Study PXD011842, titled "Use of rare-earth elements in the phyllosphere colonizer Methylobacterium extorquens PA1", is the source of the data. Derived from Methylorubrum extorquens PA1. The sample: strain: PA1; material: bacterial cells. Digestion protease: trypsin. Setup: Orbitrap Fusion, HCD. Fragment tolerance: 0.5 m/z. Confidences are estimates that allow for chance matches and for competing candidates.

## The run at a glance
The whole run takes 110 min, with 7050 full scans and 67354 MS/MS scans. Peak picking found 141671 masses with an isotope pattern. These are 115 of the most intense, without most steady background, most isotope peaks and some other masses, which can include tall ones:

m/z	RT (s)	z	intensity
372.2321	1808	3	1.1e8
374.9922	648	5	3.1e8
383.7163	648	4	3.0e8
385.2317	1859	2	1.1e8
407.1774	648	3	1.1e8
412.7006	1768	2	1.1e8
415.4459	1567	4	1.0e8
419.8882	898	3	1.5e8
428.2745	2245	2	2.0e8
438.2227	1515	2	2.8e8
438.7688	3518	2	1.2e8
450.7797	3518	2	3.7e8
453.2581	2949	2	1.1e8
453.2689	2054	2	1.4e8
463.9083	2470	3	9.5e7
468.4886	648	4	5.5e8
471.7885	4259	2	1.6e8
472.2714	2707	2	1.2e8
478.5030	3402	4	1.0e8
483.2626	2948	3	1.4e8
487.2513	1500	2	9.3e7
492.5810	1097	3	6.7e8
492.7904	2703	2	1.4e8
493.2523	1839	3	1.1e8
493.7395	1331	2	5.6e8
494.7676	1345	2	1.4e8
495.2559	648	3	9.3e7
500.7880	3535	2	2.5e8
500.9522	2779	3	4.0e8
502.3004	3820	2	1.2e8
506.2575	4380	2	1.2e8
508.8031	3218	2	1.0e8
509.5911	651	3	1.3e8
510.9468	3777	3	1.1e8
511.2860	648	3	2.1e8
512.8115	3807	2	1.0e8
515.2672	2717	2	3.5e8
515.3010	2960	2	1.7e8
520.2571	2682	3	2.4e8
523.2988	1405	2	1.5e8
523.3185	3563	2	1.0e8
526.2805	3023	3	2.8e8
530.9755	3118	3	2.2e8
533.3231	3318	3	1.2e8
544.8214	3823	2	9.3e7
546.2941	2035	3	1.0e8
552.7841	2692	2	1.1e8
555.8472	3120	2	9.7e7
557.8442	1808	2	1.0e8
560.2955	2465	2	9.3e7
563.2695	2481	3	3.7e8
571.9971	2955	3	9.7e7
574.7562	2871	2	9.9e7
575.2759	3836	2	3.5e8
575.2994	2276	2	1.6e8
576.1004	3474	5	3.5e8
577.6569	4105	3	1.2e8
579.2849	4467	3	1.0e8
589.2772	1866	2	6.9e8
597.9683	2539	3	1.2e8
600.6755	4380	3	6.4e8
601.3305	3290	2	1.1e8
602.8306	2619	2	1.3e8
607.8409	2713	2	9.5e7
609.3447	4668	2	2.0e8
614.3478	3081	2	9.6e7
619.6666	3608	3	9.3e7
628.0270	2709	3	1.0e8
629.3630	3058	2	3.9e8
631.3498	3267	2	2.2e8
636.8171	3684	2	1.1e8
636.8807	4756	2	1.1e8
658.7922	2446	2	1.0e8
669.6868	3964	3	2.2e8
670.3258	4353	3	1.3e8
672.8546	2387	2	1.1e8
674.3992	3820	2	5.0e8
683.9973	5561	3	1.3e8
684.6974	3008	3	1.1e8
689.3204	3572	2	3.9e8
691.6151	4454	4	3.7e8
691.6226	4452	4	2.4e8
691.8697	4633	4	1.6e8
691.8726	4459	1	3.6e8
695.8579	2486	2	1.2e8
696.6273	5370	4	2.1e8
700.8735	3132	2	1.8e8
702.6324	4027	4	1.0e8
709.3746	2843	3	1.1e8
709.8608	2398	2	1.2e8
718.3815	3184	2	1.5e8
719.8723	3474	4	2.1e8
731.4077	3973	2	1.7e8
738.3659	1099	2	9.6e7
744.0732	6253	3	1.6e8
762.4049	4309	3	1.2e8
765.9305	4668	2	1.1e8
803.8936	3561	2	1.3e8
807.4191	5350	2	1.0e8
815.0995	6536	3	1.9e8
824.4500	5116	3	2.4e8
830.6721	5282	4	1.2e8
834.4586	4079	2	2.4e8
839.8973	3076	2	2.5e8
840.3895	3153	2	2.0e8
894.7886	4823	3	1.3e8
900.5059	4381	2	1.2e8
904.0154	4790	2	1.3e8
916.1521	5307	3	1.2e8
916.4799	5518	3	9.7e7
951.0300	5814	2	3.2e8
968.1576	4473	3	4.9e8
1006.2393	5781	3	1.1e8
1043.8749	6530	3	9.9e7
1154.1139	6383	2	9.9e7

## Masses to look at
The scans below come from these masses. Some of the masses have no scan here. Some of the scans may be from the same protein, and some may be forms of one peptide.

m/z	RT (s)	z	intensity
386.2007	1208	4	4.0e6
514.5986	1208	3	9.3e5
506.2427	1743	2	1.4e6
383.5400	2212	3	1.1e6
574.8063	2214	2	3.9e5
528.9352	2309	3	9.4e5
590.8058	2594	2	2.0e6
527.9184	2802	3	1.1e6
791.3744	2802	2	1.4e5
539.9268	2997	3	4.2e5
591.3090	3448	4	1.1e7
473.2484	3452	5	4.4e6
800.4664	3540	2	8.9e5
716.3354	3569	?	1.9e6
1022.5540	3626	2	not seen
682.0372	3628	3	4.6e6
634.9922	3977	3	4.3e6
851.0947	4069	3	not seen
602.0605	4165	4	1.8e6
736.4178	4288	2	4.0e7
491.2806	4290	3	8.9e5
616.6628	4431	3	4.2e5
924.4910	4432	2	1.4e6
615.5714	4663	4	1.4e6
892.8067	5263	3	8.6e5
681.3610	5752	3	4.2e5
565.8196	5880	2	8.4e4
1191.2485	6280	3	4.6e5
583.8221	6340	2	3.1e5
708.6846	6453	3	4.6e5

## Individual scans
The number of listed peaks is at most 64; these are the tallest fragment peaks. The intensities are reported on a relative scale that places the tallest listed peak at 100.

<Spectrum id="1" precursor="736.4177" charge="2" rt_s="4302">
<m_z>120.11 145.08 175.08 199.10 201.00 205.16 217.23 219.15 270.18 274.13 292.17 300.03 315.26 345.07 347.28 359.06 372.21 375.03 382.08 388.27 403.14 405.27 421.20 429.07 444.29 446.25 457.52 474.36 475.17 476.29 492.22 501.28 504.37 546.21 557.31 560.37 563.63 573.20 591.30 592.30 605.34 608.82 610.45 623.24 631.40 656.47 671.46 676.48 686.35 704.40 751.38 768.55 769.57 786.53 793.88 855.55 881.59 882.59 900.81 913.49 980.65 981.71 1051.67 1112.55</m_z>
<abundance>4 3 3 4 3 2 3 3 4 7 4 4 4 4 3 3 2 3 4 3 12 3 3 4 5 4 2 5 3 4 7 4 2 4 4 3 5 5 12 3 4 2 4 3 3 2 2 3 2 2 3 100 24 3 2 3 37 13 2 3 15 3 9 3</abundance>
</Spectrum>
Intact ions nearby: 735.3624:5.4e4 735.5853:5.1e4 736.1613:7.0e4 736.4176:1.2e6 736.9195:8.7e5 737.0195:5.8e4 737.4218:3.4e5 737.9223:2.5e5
Identified fragments: 768.55 = y7, 881.59 = y8, 769.57 = y7 M+1, 980.65 = y9, 882.59 = y8 M+1, 591.30 = b6, 403.14 = b4-H2O, 1051.67 = y10, 492.22 = b5, 573.20 = b6-H2O, 474.36 = b5-H2O, 292.17 = b3, 421.20 = b4, 592.30 = b6 M+1, 981.71 = y9 M+1, 175.08 = y1, 671.46 = y6, 704.40 = b7, 686.35 = b7-H2O, 205.16 = b2
Match: FGSEAVIPGNIIVR 0.99
From: Large ribosomal subunit protein bL27 (rpmA, A9VYM7, Methylorubrum extorquens)

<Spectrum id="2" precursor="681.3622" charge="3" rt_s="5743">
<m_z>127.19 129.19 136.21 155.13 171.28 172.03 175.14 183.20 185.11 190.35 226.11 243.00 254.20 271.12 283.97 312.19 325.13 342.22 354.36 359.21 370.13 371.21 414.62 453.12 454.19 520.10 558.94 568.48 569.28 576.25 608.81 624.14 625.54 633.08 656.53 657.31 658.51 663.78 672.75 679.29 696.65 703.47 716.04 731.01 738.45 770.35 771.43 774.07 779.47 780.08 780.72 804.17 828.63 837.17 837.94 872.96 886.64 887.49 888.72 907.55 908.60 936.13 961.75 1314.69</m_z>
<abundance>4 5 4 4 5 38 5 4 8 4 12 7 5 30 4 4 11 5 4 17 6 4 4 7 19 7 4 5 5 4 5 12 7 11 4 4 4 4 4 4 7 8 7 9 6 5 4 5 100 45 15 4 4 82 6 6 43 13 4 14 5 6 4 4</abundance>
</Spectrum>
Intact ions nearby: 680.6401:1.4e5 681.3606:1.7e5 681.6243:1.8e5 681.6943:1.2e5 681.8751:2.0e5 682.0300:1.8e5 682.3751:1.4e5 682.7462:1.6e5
Identified fragments: 779.47 = y14^2, 837.17 = y15^2, 886.64 = y16^2, 172.03 = b2, 271.12 = b3, 359.21 = y3, 624.14 = y11^2, 731.01 = y13^2, 370.13 = b4, 936.13 = y17^2, 569.28 = b11^2, 175.14 = y1
Match: GNVVDPVDLIDRFGADALR 0.99
From: Valine--tRNA ligase (valS, A0AAX3WGP4, Methylorubrum extorquens)

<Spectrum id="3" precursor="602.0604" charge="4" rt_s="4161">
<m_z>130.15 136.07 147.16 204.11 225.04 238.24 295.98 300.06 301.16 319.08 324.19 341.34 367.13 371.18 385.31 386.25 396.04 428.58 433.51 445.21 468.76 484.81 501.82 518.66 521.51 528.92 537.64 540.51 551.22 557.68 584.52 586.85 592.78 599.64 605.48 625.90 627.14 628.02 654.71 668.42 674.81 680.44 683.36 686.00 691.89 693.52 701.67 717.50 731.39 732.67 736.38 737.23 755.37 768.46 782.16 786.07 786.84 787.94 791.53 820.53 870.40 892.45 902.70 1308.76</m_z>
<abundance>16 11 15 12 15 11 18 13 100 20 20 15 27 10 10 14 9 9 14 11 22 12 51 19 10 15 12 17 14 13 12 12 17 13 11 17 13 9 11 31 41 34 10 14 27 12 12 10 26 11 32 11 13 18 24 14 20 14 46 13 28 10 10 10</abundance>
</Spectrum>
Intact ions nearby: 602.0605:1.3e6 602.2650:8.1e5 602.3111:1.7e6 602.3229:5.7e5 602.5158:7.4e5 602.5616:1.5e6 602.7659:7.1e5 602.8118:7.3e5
Identified fragments: 301.16 = y3, 680.44 = y20^3, 736.38 = b6, 367.13 = b2, 691.89 = y13^2, 731.39 = y7, 130.15 = y1-NH3, 147.16 = y1, 786.07 = y15^2, 599.64 = y11^2, 204.11 = y2, 584.52 = y6, 737.23 = b6 M+1, 892.45 = b8 or y17^2
Match: (carb)-WHPGTNVGMGKDHTLFALVPGK 0.85; alternatively other 0.15
From: Large ribosomal subunit protein bL27 (rpmA, A9VYM7, Methylorubrum extorquens)

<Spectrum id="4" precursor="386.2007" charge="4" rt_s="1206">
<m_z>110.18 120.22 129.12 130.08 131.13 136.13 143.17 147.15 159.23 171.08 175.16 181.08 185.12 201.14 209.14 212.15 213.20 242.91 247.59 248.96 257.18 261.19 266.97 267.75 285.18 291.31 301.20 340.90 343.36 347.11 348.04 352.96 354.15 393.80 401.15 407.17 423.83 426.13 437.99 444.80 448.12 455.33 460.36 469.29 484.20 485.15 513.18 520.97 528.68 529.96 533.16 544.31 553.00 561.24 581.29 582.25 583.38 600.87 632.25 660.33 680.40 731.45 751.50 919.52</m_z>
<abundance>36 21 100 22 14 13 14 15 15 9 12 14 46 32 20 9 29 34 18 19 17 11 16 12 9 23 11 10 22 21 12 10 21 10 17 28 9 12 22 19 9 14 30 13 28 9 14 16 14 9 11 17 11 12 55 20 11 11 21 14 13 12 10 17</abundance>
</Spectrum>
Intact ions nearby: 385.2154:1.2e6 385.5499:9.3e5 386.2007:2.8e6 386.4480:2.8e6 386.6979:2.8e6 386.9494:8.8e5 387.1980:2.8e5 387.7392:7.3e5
Identified fragments: 581.29 = y5, 185.12 = a2, 110.18 = immonium H, 242.91 = y4^2, 213.20 = b2, 484.20 = y4, 347.11 = y3, 582.25 = y5 M+1, 444.80 = y8^2, 680.40 = y6, 175.16 = y1, 600.87 = y11^2, 751.50 = y7, 340.90 = y6^2, 485.15 = y4 M+1, 529.96 = b10^2
Match: LVEPNTHAVPHGDR 0.99
From: Valine--tRNA ligase (valS, A0AAX3WGP4, Methylorubrum extorquens)

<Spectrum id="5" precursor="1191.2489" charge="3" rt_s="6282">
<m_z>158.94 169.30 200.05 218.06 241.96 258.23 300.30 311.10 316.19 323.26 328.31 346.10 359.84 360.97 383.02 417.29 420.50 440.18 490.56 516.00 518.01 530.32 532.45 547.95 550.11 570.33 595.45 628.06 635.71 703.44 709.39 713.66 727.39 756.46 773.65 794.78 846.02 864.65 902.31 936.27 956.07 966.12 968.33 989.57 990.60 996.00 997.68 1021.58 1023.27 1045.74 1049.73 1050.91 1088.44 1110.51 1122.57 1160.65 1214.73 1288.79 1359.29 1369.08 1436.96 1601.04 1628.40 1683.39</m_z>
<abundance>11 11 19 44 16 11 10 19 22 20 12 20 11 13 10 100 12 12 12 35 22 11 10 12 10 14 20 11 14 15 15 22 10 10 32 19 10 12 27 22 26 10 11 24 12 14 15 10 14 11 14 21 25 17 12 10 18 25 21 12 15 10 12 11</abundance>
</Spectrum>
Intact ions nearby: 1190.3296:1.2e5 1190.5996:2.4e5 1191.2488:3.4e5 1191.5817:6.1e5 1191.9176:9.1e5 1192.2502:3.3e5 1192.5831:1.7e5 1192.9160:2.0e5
Identified fragments: 417.29 = y4, 218.06 = y2, 516.00 = y5, 773.65 = y8, 902.31 = y9, 1288.79 = y13, 989.57 = y20^2 or y10, 936.27 = b7, 346.10 = y3, 595.45 = y12^2, 200.05 = y2-H2O, 241.96 = b2, 570.33 = y6-NH3, 158.94 = immonium W
Match: QLWWGHQIPVWYDAEGGIFVAESEADAVAQAK 0.90
From: Valine--tRNA ligase (valS, A0AAX3WGP4, Methylorubrum extorquens)

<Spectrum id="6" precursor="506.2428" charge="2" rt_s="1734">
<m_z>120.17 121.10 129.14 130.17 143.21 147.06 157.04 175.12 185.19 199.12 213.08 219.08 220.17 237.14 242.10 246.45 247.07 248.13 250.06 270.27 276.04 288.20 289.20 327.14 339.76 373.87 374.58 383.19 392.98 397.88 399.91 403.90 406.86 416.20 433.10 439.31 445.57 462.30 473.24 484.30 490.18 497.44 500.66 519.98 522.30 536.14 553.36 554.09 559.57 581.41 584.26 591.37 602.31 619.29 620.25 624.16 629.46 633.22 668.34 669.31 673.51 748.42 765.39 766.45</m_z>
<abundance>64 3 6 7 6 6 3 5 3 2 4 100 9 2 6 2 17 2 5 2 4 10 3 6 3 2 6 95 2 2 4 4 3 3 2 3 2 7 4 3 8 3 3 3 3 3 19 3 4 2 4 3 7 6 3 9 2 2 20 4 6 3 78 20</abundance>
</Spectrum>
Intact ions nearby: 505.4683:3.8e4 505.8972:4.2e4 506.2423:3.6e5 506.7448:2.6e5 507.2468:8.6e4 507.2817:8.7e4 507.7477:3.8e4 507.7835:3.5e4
Identified fragments: 219.08 = a2, 383.19 = y6^2, 765.39 = y6, 766.45 = y6 M+1, 668.34 = y5, 553.36 = y4, 247.07 = b2, 130.17 = y1-NH3, 129.14 = y1-H2O, 147.06 = y1, 669.31 = y5 M+1, 439.31 = y3
Match: FVPDNYEK 0.99
From: Valine--tRNA ligase (valS, A0AAX3WGP4, Methylorubrum extorquens)

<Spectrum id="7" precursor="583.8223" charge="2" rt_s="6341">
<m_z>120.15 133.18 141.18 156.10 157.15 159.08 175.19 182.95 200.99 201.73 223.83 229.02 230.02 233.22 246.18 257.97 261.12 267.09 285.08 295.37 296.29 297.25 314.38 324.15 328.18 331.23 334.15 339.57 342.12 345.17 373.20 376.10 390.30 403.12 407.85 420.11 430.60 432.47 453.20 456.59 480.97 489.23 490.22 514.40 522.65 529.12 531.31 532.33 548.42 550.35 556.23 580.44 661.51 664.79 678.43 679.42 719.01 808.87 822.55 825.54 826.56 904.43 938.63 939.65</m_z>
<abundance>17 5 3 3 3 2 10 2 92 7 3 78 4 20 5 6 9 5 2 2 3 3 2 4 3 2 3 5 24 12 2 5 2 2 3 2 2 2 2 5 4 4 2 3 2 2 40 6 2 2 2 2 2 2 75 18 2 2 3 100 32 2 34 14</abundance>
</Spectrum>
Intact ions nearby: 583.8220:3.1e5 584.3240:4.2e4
Identified fragments: 825.54 = y6, 200.99 = a2, 229.02 = b2, 678.43 = y5, 531.31 = y4, 938.63 = y7, 826.56 = y6 M+1, 342.12 = b3, 679.42 = y5 M+1, 120.15 = immonium F, 939.65 = y7 M+1, 345.17 = y3, 175.19 = y1, 532.33 = y4 M+1, 246.18 = y2, 324.15 = b3-H2O, 489.23 = b4, 822.55 = b6, 328.18 = y3-NH3, 159.08 = immonium W
Match: DIIFFWVAR 0.99
From: Valine--tRNA ligase (valS, A0AAX3WGP4, Methylorubrum extorquens)

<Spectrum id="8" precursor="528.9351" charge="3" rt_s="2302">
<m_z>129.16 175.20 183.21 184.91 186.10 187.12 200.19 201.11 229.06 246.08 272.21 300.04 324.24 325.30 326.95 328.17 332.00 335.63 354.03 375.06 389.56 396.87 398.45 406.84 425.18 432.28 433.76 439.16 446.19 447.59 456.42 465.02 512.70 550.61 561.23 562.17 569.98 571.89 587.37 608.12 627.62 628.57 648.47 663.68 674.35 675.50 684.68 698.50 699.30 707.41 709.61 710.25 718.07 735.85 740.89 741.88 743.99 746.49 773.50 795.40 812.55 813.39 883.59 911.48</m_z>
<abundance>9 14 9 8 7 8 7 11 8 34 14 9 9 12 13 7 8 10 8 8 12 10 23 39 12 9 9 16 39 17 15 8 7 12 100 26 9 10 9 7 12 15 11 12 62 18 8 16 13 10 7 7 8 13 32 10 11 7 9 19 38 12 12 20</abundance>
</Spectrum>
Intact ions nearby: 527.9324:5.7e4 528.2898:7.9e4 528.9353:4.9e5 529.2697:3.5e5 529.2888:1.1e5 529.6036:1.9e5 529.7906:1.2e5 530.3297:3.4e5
Identified fragments: 561.23 = y5, 674.35 = y6, 406.84 = b7^2, 446.19 = y4, 812.55 = b7, 246.08 = y2, 562.17 = y5 M+1, 911.48 = b8, 675.50 = y6 M+1, 698.50 = b6 or y12-H2O^2, 456.42 = b8^2, 175.20 = y1, 735.85 = y13^2, 627.62 = y11^2, 813.39 = b7 M+1, 707.41 = y12^2, 773.50 = y7, 332.00 = b3, 375.06 = y3, 512.70 = b9^2
Match: NGC(cam)RPINVLDAEAR 0.99
From: Valine--tRNA ligase (valS, A0AAX3WGP4, Methylorubrum extorquens)

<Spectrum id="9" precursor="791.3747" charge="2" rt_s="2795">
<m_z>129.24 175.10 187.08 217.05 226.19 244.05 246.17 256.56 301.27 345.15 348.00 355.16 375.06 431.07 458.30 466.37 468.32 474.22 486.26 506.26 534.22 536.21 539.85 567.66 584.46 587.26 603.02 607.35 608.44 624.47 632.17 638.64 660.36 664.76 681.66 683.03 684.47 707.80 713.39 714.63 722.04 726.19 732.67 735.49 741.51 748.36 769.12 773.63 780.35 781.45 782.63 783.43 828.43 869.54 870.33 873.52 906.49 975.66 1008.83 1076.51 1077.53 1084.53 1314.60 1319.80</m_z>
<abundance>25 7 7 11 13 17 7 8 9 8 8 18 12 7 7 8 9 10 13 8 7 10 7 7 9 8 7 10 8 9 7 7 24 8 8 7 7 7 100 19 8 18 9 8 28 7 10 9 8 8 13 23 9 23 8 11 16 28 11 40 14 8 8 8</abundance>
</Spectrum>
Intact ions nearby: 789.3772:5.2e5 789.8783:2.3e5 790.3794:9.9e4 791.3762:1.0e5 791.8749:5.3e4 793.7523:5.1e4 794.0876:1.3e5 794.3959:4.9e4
Identified fragments: 713.39 = y7, 1076.51 = y10, 975.66 = y9, 869.54 = b7, 726.19 = a6 or y13^2, 1077.53 = y10 M+1, 782.63 = parent-H2O^2, 375.06 = y3, 474.22 = y4, 607.35 = b5, 828.43 = y8, 1319.80 = y12, 506.26 = b4, 246.17 = y2, 603.02 = y11^2, 175.10 = y1
Match: MMDKTFDPAAVEAR 0.99
From: Valine--tRNA ligase (valS, A0AAX3WGP4, Methylorubrum extorquens)

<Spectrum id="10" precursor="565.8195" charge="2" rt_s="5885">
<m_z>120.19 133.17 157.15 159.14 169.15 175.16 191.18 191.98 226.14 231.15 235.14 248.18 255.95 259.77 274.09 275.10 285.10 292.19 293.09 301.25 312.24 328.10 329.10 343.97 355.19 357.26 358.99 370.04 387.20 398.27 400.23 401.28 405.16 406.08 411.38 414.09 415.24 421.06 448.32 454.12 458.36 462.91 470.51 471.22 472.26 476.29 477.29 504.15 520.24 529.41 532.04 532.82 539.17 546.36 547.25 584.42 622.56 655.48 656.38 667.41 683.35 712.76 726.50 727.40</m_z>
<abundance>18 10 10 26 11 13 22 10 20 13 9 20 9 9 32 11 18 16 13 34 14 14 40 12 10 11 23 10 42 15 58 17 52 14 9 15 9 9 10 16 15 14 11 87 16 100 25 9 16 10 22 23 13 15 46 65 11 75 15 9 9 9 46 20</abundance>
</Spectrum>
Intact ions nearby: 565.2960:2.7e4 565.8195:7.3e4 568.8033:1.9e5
Identified fragments: 476.29 = b4, 471.22 = y5, 655.48 = y7, 584.42 = y6, 400.23 = y4, 405.16 = b3, 726.50 = y8, 547.25 = b5, 387.20 = b3-H2O, 329.10 = y3, 274.09 = b2-H2O, 477.29 = b4 M+1, 191.18 = b1, 727.40 = y8 M+1, 120.19 = immonium F, 401.28 = y4 M+1, 472.26 = y5 M+1, 292.19 = b2, 656.38 = y7 M+1, 458.36 = b4-H2O, 406.08 = b3 M+1, 175.16 = y1, 448.32 = a4, 157.15 = y1-H2O
Match: (carb)-FTLAALAAPGR 0.90
From: Valine--tRNA ligase (valS, A0AAX3WGP4, Methylorubrum extorquens)

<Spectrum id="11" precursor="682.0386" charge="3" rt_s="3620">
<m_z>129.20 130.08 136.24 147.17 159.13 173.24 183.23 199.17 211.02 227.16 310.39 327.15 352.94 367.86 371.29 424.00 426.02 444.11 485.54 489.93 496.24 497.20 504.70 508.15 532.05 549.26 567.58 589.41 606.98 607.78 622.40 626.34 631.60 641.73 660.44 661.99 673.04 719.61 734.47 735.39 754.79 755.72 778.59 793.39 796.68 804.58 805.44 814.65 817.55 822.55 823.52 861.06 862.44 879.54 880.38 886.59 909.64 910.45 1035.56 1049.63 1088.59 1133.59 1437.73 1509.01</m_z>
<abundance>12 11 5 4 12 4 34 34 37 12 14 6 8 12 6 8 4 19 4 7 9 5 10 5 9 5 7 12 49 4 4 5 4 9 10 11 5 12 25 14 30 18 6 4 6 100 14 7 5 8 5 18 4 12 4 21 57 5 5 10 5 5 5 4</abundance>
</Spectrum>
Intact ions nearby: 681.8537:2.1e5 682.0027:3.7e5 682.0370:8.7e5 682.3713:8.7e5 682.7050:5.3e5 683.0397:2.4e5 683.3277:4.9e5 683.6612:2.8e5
Identified fragments: 804.58 = y16^2, 909.64 = y18^2, 606.98 = y18^3, 199.17 = a2, 754.79 = y15^2, 886.59 = y9, 444.11 = y9^2, 861.06 = y17^2, 227.16 = b2, 719.61 = y14^2, 159.13 = y3^2, 589.41 = b6-H2O, 129.20 = y1-H2O, 661.99 = y13^2, 660.44 = y7, 532.05 = y6, 1088.59 = y11, 1437.73 = y14, 626.34 = y12^2, 136.24 = immonium Y, 793.39 = b8, 147.17 = y1
Match: LIPIVADAYSDPEKGTGAVK 0.99
From: Valine--tRNA ligase (valS, A0AAX3WGP4, Methylorubrum extorquens)

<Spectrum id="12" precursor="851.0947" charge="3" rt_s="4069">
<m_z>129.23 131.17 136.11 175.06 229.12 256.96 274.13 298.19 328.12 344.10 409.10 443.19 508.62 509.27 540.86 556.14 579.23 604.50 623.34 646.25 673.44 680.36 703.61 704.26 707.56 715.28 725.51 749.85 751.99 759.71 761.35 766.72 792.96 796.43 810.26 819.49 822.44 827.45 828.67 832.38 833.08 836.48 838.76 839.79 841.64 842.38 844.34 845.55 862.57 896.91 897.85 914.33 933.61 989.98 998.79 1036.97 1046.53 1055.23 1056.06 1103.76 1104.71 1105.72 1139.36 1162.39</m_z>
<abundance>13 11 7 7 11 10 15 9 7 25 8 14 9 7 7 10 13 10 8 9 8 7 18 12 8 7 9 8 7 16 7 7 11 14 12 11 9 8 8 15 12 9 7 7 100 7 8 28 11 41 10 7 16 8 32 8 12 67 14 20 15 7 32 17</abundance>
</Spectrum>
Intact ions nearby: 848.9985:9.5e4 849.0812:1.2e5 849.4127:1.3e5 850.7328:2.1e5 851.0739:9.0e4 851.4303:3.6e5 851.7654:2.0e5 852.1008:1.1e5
Identified fragments: 841.64 = y16^2, 1055.23 = y19^2, 896.91 = y17-H2O^2 or y17-NH3^2, 998.79 = y18^2, 845.55 = b16^2, 344.10 = b3, 1162.39 = y21^2, 832.38 = y16-H2O^2, 443.19 = b4, 810.26 = b15^2, 1046.53 = y9, 229.12 = b2, 792.96 = y15^2, 556.14 = b5, 836.48 = b16-H2O^2, 844.34 = y7-H2O, 175.06 = y1, 842.38 = a7, 680.36 = b12-H2O^2, 761.35 = y6
Match: (carb)-GKDVLWQPGTDHAGIATQMVVER 0.75; alternatively GK(carb)DVLWQPGTDHAGIATQMVVER 0.10; alternatively other 0.15
From: Valine--tRNA ligase (valS, A0AAX3WGP4, Methylorubrum extorquens)

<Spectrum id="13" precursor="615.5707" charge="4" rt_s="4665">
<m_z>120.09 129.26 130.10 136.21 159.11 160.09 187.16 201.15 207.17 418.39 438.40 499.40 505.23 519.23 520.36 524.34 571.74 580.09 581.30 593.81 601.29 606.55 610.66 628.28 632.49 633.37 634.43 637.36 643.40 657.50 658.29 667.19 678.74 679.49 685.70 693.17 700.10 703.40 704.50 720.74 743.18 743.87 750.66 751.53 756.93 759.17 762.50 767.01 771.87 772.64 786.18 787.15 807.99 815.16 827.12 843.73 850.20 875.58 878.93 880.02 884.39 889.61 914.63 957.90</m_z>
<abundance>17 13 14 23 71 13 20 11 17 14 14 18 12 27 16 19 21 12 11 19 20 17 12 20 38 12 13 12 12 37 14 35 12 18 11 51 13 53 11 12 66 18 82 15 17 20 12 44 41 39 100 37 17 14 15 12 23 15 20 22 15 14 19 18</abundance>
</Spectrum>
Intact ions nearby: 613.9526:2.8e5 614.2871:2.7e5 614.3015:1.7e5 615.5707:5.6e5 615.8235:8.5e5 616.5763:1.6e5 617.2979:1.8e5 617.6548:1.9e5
Identified fragments: 786.18 = b14^2, 750.66 = b13^2, 159.11 = immonium W, 703.40 = y7, 693.17 = b12^2, 771.87 = b21^3, 632.49 = y6, 657.50 = y18^3, 519.23 = y5, 878.93 = b15^2, 187.16 = b2, 914.63 = b16^2, 120.09 = immonium F, 418.39 = y4, 889.61 = y8, 130.10 = y1-NH3, 633.37 = y6 M+1, 704.50 = y7 M+1, 201.15 = y2-NH3
Match: ADFRPEAVRETLNAWALTEAAK 0.99
From: Valine--tRNA ligase (valS, A0AAX3WGP4, Methylorubrum extorquens)

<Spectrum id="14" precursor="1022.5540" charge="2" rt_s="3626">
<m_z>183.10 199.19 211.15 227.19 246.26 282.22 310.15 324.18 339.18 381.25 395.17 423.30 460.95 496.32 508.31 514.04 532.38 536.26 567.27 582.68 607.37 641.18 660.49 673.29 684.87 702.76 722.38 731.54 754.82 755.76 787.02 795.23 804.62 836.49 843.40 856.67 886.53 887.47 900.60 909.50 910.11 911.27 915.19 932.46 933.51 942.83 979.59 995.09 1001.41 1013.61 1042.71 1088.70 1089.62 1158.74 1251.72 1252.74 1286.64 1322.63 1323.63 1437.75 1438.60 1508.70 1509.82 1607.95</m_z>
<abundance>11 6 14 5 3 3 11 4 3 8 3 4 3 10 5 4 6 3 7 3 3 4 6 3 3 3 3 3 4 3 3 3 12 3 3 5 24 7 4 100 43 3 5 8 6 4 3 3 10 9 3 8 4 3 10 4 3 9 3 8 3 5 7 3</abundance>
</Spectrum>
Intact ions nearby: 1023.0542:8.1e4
Same neutral mass as scan 11, at another charge and at about the same time. The peaks in common include that scan's b2, y6, y7, y9, y11, y14, y16^2 and y18^2.
Identified fragments: 909.50 = y18^2, 886.53 = y9, 804.62 = y16^2, 1251.72 = y12, 1001.41 = y10, 1322.63 = y13, 1013.61 = parent-H2O^2, 1088.70 = y11, 1437.75 = y14, 887.47 = y9 M+1, 660.49 = y7, 532.38 = y6, 199.19 = a2, 227.19 = b2, 1508.70 = y15, 508.31 = a5, 324.18 = b3, 1252.74 = y12 M+1, 1089.62 = y11 M+1, 1607.95 = y16, 607.37 = b6, 722.38 = b7, 1158.74 = b11, 1438.60 = y14 M+1, 1323.63 = y13 M+1, 246.26 = y2
Match: LIPIVADAYSDPEKGTGAVK 0.99
From: Valine--tRNA ligase (valS, A0AAX3WGP4, Methylorubrum extorquens)

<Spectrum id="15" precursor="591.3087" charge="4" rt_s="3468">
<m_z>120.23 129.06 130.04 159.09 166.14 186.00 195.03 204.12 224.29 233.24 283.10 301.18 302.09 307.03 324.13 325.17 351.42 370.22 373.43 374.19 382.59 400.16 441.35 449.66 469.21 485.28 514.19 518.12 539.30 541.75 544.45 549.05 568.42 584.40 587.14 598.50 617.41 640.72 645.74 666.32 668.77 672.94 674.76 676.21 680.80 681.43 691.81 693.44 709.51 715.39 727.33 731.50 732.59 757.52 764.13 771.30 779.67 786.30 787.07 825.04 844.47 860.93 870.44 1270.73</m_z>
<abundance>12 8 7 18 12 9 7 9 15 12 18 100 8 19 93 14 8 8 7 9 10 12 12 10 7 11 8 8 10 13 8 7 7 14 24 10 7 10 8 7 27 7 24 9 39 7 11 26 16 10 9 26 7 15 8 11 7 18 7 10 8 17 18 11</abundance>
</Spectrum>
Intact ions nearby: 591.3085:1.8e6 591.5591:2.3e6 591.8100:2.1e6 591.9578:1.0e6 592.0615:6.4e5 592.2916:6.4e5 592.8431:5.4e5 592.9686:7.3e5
Relative to scan 3, this peptide measures about 43.01 Da lighter. The peaks in common include scan 3's y2, y3, y6, y7, y13^2, y15^2 and y20^3. Moved by the same mass: that scan's b2 to 324.13, b6 to 693.44.
Identified fragments: 301.18 = y3, 324.13 = b2, 680.80 = y20^3, 731.50 = y7, 693.44 = b6, 587.14 = parent-H2O^4, 283.10 = y3-H2O, 159.09 = immonium W, 786.30 = y15^2, 709.51 = b13^2, 757.52 = y14^2, 584.40 = y6, 541.75 = y10^2, 400.16 = y4 or y11^3, 120.23 = immonium F, 691.81 = y13^2, 640.72 = b12^2, 204.12 = y2, 676.21 = b6-NH3, 844.47 = y8, 129.06 = y1-H2O, 732.59 = y7 M+1
Match: WHPGTNVGMGKDHTLFALVPGK 0.99
From: Large ribosomal subunit protein bL27 (rpmA, A9VYM7, Methylorubrum extorquens)

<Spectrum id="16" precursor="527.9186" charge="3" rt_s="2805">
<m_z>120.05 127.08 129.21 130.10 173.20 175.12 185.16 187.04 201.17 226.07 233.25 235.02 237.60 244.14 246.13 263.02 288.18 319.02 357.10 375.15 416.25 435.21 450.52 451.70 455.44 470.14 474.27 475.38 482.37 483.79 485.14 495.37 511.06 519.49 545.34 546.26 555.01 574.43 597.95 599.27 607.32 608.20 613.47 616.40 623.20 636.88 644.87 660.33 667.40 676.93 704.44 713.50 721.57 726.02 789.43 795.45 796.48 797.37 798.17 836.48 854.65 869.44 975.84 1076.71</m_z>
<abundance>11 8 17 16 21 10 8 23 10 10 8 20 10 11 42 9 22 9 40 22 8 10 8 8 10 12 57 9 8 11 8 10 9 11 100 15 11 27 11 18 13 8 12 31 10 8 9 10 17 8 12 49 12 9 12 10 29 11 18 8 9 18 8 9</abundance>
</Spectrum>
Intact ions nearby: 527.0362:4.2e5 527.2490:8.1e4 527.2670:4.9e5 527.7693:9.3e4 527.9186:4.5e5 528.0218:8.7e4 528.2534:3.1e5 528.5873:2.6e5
The same neutral mass as scan 9, at another charge and at about the same time. The peaks in common include scan 9's b5, b7, y1, y2, y3, y4, y7 and y10.
Identified fragments: 545.34 = y5, 474.27 = y4, 713.50 = y7, 246.13 = y2, 357.10 = y7^2, 616.40 = y6, 375.15 = y3, 869.44 = b7, 546.26 = y5 M+1, 607.32 = b5, 704.44 = b13^2, 519.49 = b9^2, 120.05 = immonium F, 555.01 = b10^2, 483.79 = b8^2, 175.12 = y1, 435.21 = b7^2, 475.38 = y4 M+1, 1076.71 = y10, 726.02 = y13^2
Match: MMDKTFDPAAVEAR 0.99
From: Valine--tRNA ligase (valS, A0AAX3WGP4, Methylorubrum extorquens)

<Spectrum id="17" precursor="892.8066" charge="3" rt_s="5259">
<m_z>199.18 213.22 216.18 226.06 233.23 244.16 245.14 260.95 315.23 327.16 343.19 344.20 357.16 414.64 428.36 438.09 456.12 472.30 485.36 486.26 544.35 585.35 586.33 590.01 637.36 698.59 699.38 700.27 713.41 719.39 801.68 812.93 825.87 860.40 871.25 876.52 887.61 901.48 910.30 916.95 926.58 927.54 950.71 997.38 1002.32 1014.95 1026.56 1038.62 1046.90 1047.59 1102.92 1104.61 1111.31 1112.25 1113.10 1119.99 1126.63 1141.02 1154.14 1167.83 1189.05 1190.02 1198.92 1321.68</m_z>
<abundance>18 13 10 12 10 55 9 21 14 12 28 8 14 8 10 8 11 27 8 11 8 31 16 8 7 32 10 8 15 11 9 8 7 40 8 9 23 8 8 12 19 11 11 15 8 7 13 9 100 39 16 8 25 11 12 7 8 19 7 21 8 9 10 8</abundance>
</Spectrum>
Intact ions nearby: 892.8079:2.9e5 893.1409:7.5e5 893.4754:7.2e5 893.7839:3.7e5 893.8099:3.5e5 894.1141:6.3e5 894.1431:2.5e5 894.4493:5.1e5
Identified fragments: 1046.90 = y17^2 or b18^2, 244.16 = b3, 860.40 = y14^2, 585.35 = y5 or b6, 343.19 = b4, 1111.31 = y18^2, 1167.83 = y19^2, 926.58 = y8, 713.41 = y6, 315.23 = a4, 357.16 = y3-H2O or y6^2, 226.06 = b3-H2O, 916.95 = y15^2, 927.54 = y8 M+1, 216.18 = a3
Match: SGVVIEPYLTDQWYVNVKPLAER 0.99
From: Valine--tRNA ligase (valS, A0AAX3WGP4, Methylorubrum extorquens)

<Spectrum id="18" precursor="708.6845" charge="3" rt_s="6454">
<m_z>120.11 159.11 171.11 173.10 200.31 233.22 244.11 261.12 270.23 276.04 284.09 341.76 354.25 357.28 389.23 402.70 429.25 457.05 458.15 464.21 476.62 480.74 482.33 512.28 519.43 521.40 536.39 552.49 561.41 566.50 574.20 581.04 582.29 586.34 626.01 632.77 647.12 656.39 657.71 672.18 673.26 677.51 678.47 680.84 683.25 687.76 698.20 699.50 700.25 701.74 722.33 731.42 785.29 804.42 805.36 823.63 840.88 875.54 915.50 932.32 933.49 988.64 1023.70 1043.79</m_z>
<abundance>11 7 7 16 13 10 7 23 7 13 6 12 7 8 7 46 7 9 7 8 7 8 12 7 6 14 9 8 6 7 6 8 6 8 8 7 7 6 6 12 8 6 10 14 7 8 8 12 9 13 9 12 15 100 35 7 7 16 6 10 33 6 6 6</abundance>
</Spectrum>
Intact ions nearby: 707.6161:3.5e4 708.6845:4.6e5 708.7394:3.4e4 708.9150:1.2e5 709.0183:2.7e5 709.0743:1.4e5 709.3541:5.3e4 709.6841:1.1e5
Identified fragments: 804.42 = y6, 402.70 = y6^2, 805.36 = y6 M+1, 933.49 = y7, 261.12 = b2, 521.40 = y4, 701.74 = y11^2, 120.11 = immonium F, 932.32 = b14^2 or y14^2, 233.22 = a2, 536.39 = b4, 722.33 = b5, 581.04 = y9^2, 354.25 = y5^2, 159.11 = immonium W, 915.50 = y7-H2O
Match: IFFQWLENIEPWC(cam)VSR 0.99
From: Valine--tRNA ligase (valS, A0AAX3WGP4, Methylorubrum extorquens)

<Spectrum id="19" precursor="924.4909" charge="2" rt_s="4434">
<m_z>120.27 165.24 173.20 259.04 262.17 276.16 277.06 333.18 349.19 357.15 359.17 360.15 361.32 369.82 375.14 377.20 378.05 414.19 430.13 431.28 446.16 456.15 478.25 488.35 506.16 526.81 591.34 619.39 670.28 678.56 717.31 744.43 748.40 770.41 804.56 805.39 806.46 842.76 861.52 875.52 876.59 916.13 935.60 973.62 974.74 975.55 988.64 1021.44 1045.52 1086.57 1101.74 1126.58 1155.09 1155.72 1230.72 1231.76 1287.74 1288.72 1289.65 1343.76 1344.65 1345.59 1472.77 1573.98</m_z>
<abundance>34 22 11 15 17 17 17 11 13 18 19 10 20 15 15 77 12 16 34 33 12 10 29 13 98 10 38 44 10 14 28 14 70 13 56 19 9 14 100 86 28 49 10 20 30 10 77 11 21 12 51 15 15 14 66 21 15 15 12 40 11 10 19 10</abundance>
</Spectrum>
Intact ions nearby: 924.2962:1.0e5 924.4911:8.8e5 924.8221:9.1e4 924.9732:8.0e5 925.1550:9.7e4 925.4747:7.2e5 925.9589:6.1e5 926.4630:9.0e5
Identified fragments: 377.20 = b3, 430.13 = b4-H2O, 359.17 = b3-H2O, 357.15 = y3-H2O, 276.16 = b2, 259.04 = b2-NH3, 1288.72 = y11 M+1, 1287.74 = y11, 375.14 = y3, 744.43 = y6, 488.35 = y4, 349.19 = a3, 1086.57 = b10-H2O, 378.05 = b3 M+1
Match: FQTAISDLEVQQIEVK 0.90
From: Valine--tRNA ligase (valS, A0AAX3WGP4, Methylorubrum extorquens)

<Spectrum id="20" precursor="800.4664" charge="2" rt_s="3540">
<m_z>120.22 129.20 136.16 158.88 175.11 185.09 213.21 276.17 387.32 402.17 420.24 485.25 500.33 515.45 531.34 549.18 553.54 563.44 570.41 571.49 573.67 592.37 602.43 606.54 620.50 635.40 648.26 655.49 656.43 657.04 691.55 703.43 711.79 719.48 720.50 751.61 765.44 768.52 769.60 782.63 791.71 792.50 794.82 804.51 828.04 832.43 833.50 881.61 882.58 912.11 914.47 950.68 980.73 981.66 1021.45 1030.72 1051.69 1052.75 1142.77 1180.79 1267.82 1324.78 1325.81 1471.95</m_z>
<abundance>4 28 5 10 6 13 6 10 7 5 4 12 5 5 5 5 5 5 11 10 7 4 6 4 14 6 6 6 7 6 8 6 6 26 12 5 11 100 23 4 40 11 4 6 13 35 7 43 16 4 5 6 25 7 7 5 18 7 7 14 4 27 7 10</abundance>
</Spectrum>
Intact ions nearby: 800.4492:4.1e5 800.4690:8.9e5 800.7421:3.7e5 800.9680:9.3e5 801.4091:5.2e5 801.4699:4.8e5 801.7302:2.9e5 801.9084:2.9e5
Compared with scan 1, this peptide measures about 128.10 Da heavier. The peaks in common include scan 1's y1, y7, y8, y9 and y10. Shifted by that mass: that scan's b3 to 420.24 (b4 here), b4 to 549.18 (b5 here), b5 to 620.50 (b6 here), b6 to 719.48 (b7 here), b7 to 832.43 (b8 here).
Identified fragments: 768.52 = y7, 881.61 = y8, 791.71 = parent-H2O^2, 832.43 = b8, 1324.78 = y13, 719.48 = b7, 980.73 = y9, 769.60 = y7 M+1, 1051.69 = y10, 882.58 = y8 M+1, 1180.79 = y11, 620.50 = b6, 720.50 = b7 M+1, 276.17 = b2, 1471.95 = y14, 833.50 = b8 M+1, 1325.81 = y13 M+1, 387.32 = y3, 1052.75 = y10 M+1, 981.66 = y9 M+1, 804.51 = a8, 175.11 = y1, 602.43 = b6-H2O, 751.61 = y7-NH3, 549.18 = b5, 531.34 = b5-H2O, 402.17 = b4-H2O, 500.33 = y4, 592.37 = a6, 420.24 = b4, 120.22 = immonium F, 1267.82 = y12
Match: KFGSEAVIPGNIIVR 0.99
From: Large ribosomal subunit protein bL27 (rpmA, A9VYM7, Methylorubrum extorquens)

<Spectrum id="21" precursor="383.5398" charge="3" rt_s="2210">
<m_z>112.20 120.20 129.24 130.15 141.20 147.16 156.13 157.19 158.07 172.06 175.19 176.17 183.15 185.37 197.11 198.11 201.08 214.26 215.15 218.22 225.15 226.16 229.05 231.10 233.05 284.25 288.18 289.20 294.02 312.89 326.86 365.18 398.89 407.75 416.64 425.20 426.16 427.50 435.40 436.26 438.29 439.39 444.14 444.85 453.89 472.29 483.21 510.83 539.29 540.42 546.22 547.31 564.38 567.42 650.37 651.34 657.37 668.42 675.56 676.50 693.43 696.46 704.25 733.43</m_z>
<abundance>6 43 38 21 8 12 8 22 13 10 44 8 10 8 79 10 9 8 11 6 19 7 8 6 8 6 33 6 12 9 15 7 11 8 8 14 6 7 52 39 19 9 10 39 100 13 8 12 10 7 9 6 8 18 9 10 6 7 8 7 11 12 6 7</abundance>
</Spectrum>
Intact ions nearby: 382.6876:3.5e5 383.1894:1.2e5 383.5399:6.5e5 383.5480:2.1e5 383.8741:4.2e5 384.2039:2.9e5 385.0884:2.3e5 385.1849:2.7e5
Identified fragments: 453.89 = y7^2, 435.40 = y3, 175.19 = y1, 120.20 = immonium F, 288.18 = y2, 157.19 = y1-H2O, 438.29 = b4-H2O, 225.15 = b2-H2O, 425.20 = y6^2, 693.43 = y5, 215.15 = a2, 564.38 = y4, 218.22 = y3^2
Match: ELGREEFLR 0.99
From: Valine--tRNA ligase (valS, A0AAX3WGP4, Methylorubrum extorquens)

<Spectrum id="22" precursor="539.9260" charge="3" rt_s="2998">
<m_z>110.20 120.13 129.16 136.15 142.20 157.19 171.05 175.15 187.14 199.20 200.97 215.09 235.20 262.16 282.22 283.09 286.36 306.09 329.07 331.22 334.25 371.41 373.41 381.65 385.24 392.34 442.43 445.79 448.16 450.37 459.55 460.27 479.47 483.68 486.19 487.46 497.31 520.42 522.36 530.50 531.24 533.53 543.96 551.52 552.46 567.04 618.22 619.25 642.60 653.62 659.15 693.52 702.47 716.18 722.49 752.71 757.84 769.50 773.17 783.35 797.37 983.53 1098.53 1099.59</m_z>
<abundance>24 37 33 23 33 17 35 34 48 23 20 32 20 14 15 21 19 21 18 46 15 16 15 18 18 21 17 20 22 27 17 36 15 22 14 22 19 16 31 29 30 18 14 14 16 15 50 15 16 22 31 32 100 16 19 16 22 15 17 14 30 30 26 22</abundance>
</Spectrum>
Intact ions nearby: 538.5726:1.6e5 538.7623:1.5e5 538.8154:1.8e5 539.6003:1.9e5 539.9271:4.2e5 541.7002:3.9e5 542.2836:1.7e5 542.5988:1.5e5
Identified fragments: 702.47 = y12^2, 618.22 = y10^2, 187.14 = a2, 331.22 = y3, 120.13 = immonium F, 460.27 = y4, 175.15 = y1, 215.09 = b2, 693.52 = y12-H2O^2 or b12^2, 983.53 = y8, 1098.53 = y9, 110.20 = immonium H, 1099.59 = y9 M+1, 497.31 = b9-H2O^2, 722.49 = b13^2 or y6, 520.42 = b5
Match: ITPAHDFNDFEVGR 0.99
From: Valine--tRNA ligase (valS, A0AAX3WGP4, Methylorubrum extorquens)

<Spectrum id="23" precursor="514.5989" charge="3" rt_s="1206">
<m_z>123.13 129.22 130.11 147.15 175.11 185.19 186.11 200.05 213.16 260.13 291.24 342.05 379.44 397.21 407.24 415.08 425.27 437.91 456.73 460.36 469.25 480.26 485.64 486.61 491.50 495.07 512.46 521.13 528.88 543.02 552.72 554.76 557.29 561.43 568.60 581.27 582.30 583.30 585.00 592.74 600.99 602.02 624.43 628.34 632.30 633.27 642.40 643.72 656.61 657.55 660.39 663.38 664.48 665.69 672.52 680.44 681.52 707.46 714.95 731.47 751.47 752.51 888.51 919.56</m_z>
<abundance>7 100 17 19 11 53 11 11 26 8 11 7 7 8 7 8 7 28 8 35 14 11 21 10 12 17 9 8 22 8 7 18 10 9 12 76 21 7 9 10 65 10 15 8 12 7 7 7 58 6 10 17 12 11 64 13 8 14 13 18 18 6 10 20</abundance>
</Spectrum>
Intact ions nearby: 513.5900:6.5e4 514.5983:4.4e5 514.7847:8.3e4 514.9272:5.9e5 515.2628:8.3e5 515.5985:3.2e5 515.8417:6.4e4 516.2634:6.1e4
The same neutral mass as scan 4, at another charge and at about the same time. Recurring here: scan 4's b2, y1, y5, y6, y7 and y11^2.
Identified fragments: 581.27 = y5, 600.99 = y11^2, 185.19 = a2, 213.16 = b2, 582.30 = y5 M+1, 751.47 = y7, 663.38 = y6-NH3, 714.95 = y13^2, 680.44 = y6, 175.11 = y1, 888.51 = y8, 456.73 = b13^3, 342.05 = b3, 752.51 = y7 M+1
Match: LVEPNTHAVPHGDR 0.99
From: Valine--tRNA ligase (valS, A0AAX3WGP4, Methylorubrum extorquens)

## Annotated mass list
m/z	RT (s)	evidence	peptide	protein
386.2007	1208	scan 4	LVEPNTHAVPHGDR	valS
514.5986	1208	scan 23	LVEPNTHAVPHGDR	valS
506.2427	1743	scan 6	FVPDNYEK	valS
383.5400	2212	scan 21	ELGREEFLR	valS
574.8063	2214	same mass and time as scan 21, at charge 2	ELGREEFLR	valS
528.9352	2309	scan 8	NGC(cam)RPINVLDAEAR	valS
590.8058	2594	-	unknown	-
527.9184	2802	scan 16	MMDKTFDPAAVEAR	valS
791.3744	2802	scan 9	MMDKTFDPAAVEAR	valS
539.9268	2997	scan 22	ITPAHDFNDFEVGR	valS
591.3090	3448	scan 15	WHPGTNVGMGKDHTLFALVPGK	rpmA
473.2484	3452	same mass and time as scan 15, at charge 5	WHPGTNVGMGKDHTLFALVPGK	rpmA
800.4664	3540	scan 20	KFGSEAVIPGNIIVR	rpmA
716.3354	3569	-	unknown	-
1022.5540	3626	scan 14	LIPIVADAYSDPEKGTGAVK	valS
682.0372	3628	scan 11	LIPIVADAYSDPEKGTGAVK	valS
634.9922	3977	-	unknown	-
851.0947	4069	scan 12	(carb)-GKDVLWQPGTDHAGIATQMVVER (site uncertain)	valS
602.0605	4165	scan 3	(carb)-WHPGTNVGMGKDHTLFALVPGK	rpmA
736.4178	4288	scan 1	FGSEAVIPGNIIVR	rpmA
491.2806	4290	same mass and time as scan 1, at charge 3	FGSEAVIPGNIIVR	rpmA
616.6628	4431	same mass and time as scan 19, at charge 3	FQTAISDLEVQQIEVK	valS
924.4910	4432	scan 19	FQTAISDLEVQQIEVK	valS
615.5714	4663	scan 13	ADFRPEAVRETLNAWALTEAAK	valS
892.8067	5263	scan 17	SGVVIEPYLTDQWYVNVKPLAER	valS
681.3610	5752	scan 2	GNVVDPVDLIDRFGADALR	valS
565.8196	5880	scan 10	(carb)-FTLAALAAPGR	valS
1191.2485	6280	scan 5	QLWWGHQIPVWYDAEGGIFVAESEADAVAQAK	valS
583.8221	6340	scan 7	DIIFFWVAR	valS
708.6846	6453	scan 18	IFFQWLENIEPWC(cam)VSR	valS

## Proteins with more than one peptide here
- Scans 1, 3, 15 and 20: 3 peptides of Large ribosomal subunit protein bL27 (rpmA, A9VYM7, Methylorubrum extorquens). These scans cover residues 25-39 and 45-66 of its 88 residues.
- Scans 2, 4, 5, 6, 7, 8, 9, 10, 11, 12, 13, 14, 16, 17, 18, 19, 21, 22 and 23: 16 peptides of Valine--tRNA ligase (valS, A0AAX3WGP4, Methylorubrum extorquens). These scans cover residues 1-14, 73-95, 107-115, 182-197, 260-293, 295-308, 354-390, 402-457, 510-518, 554-583 and 618-639 of its 906 residues.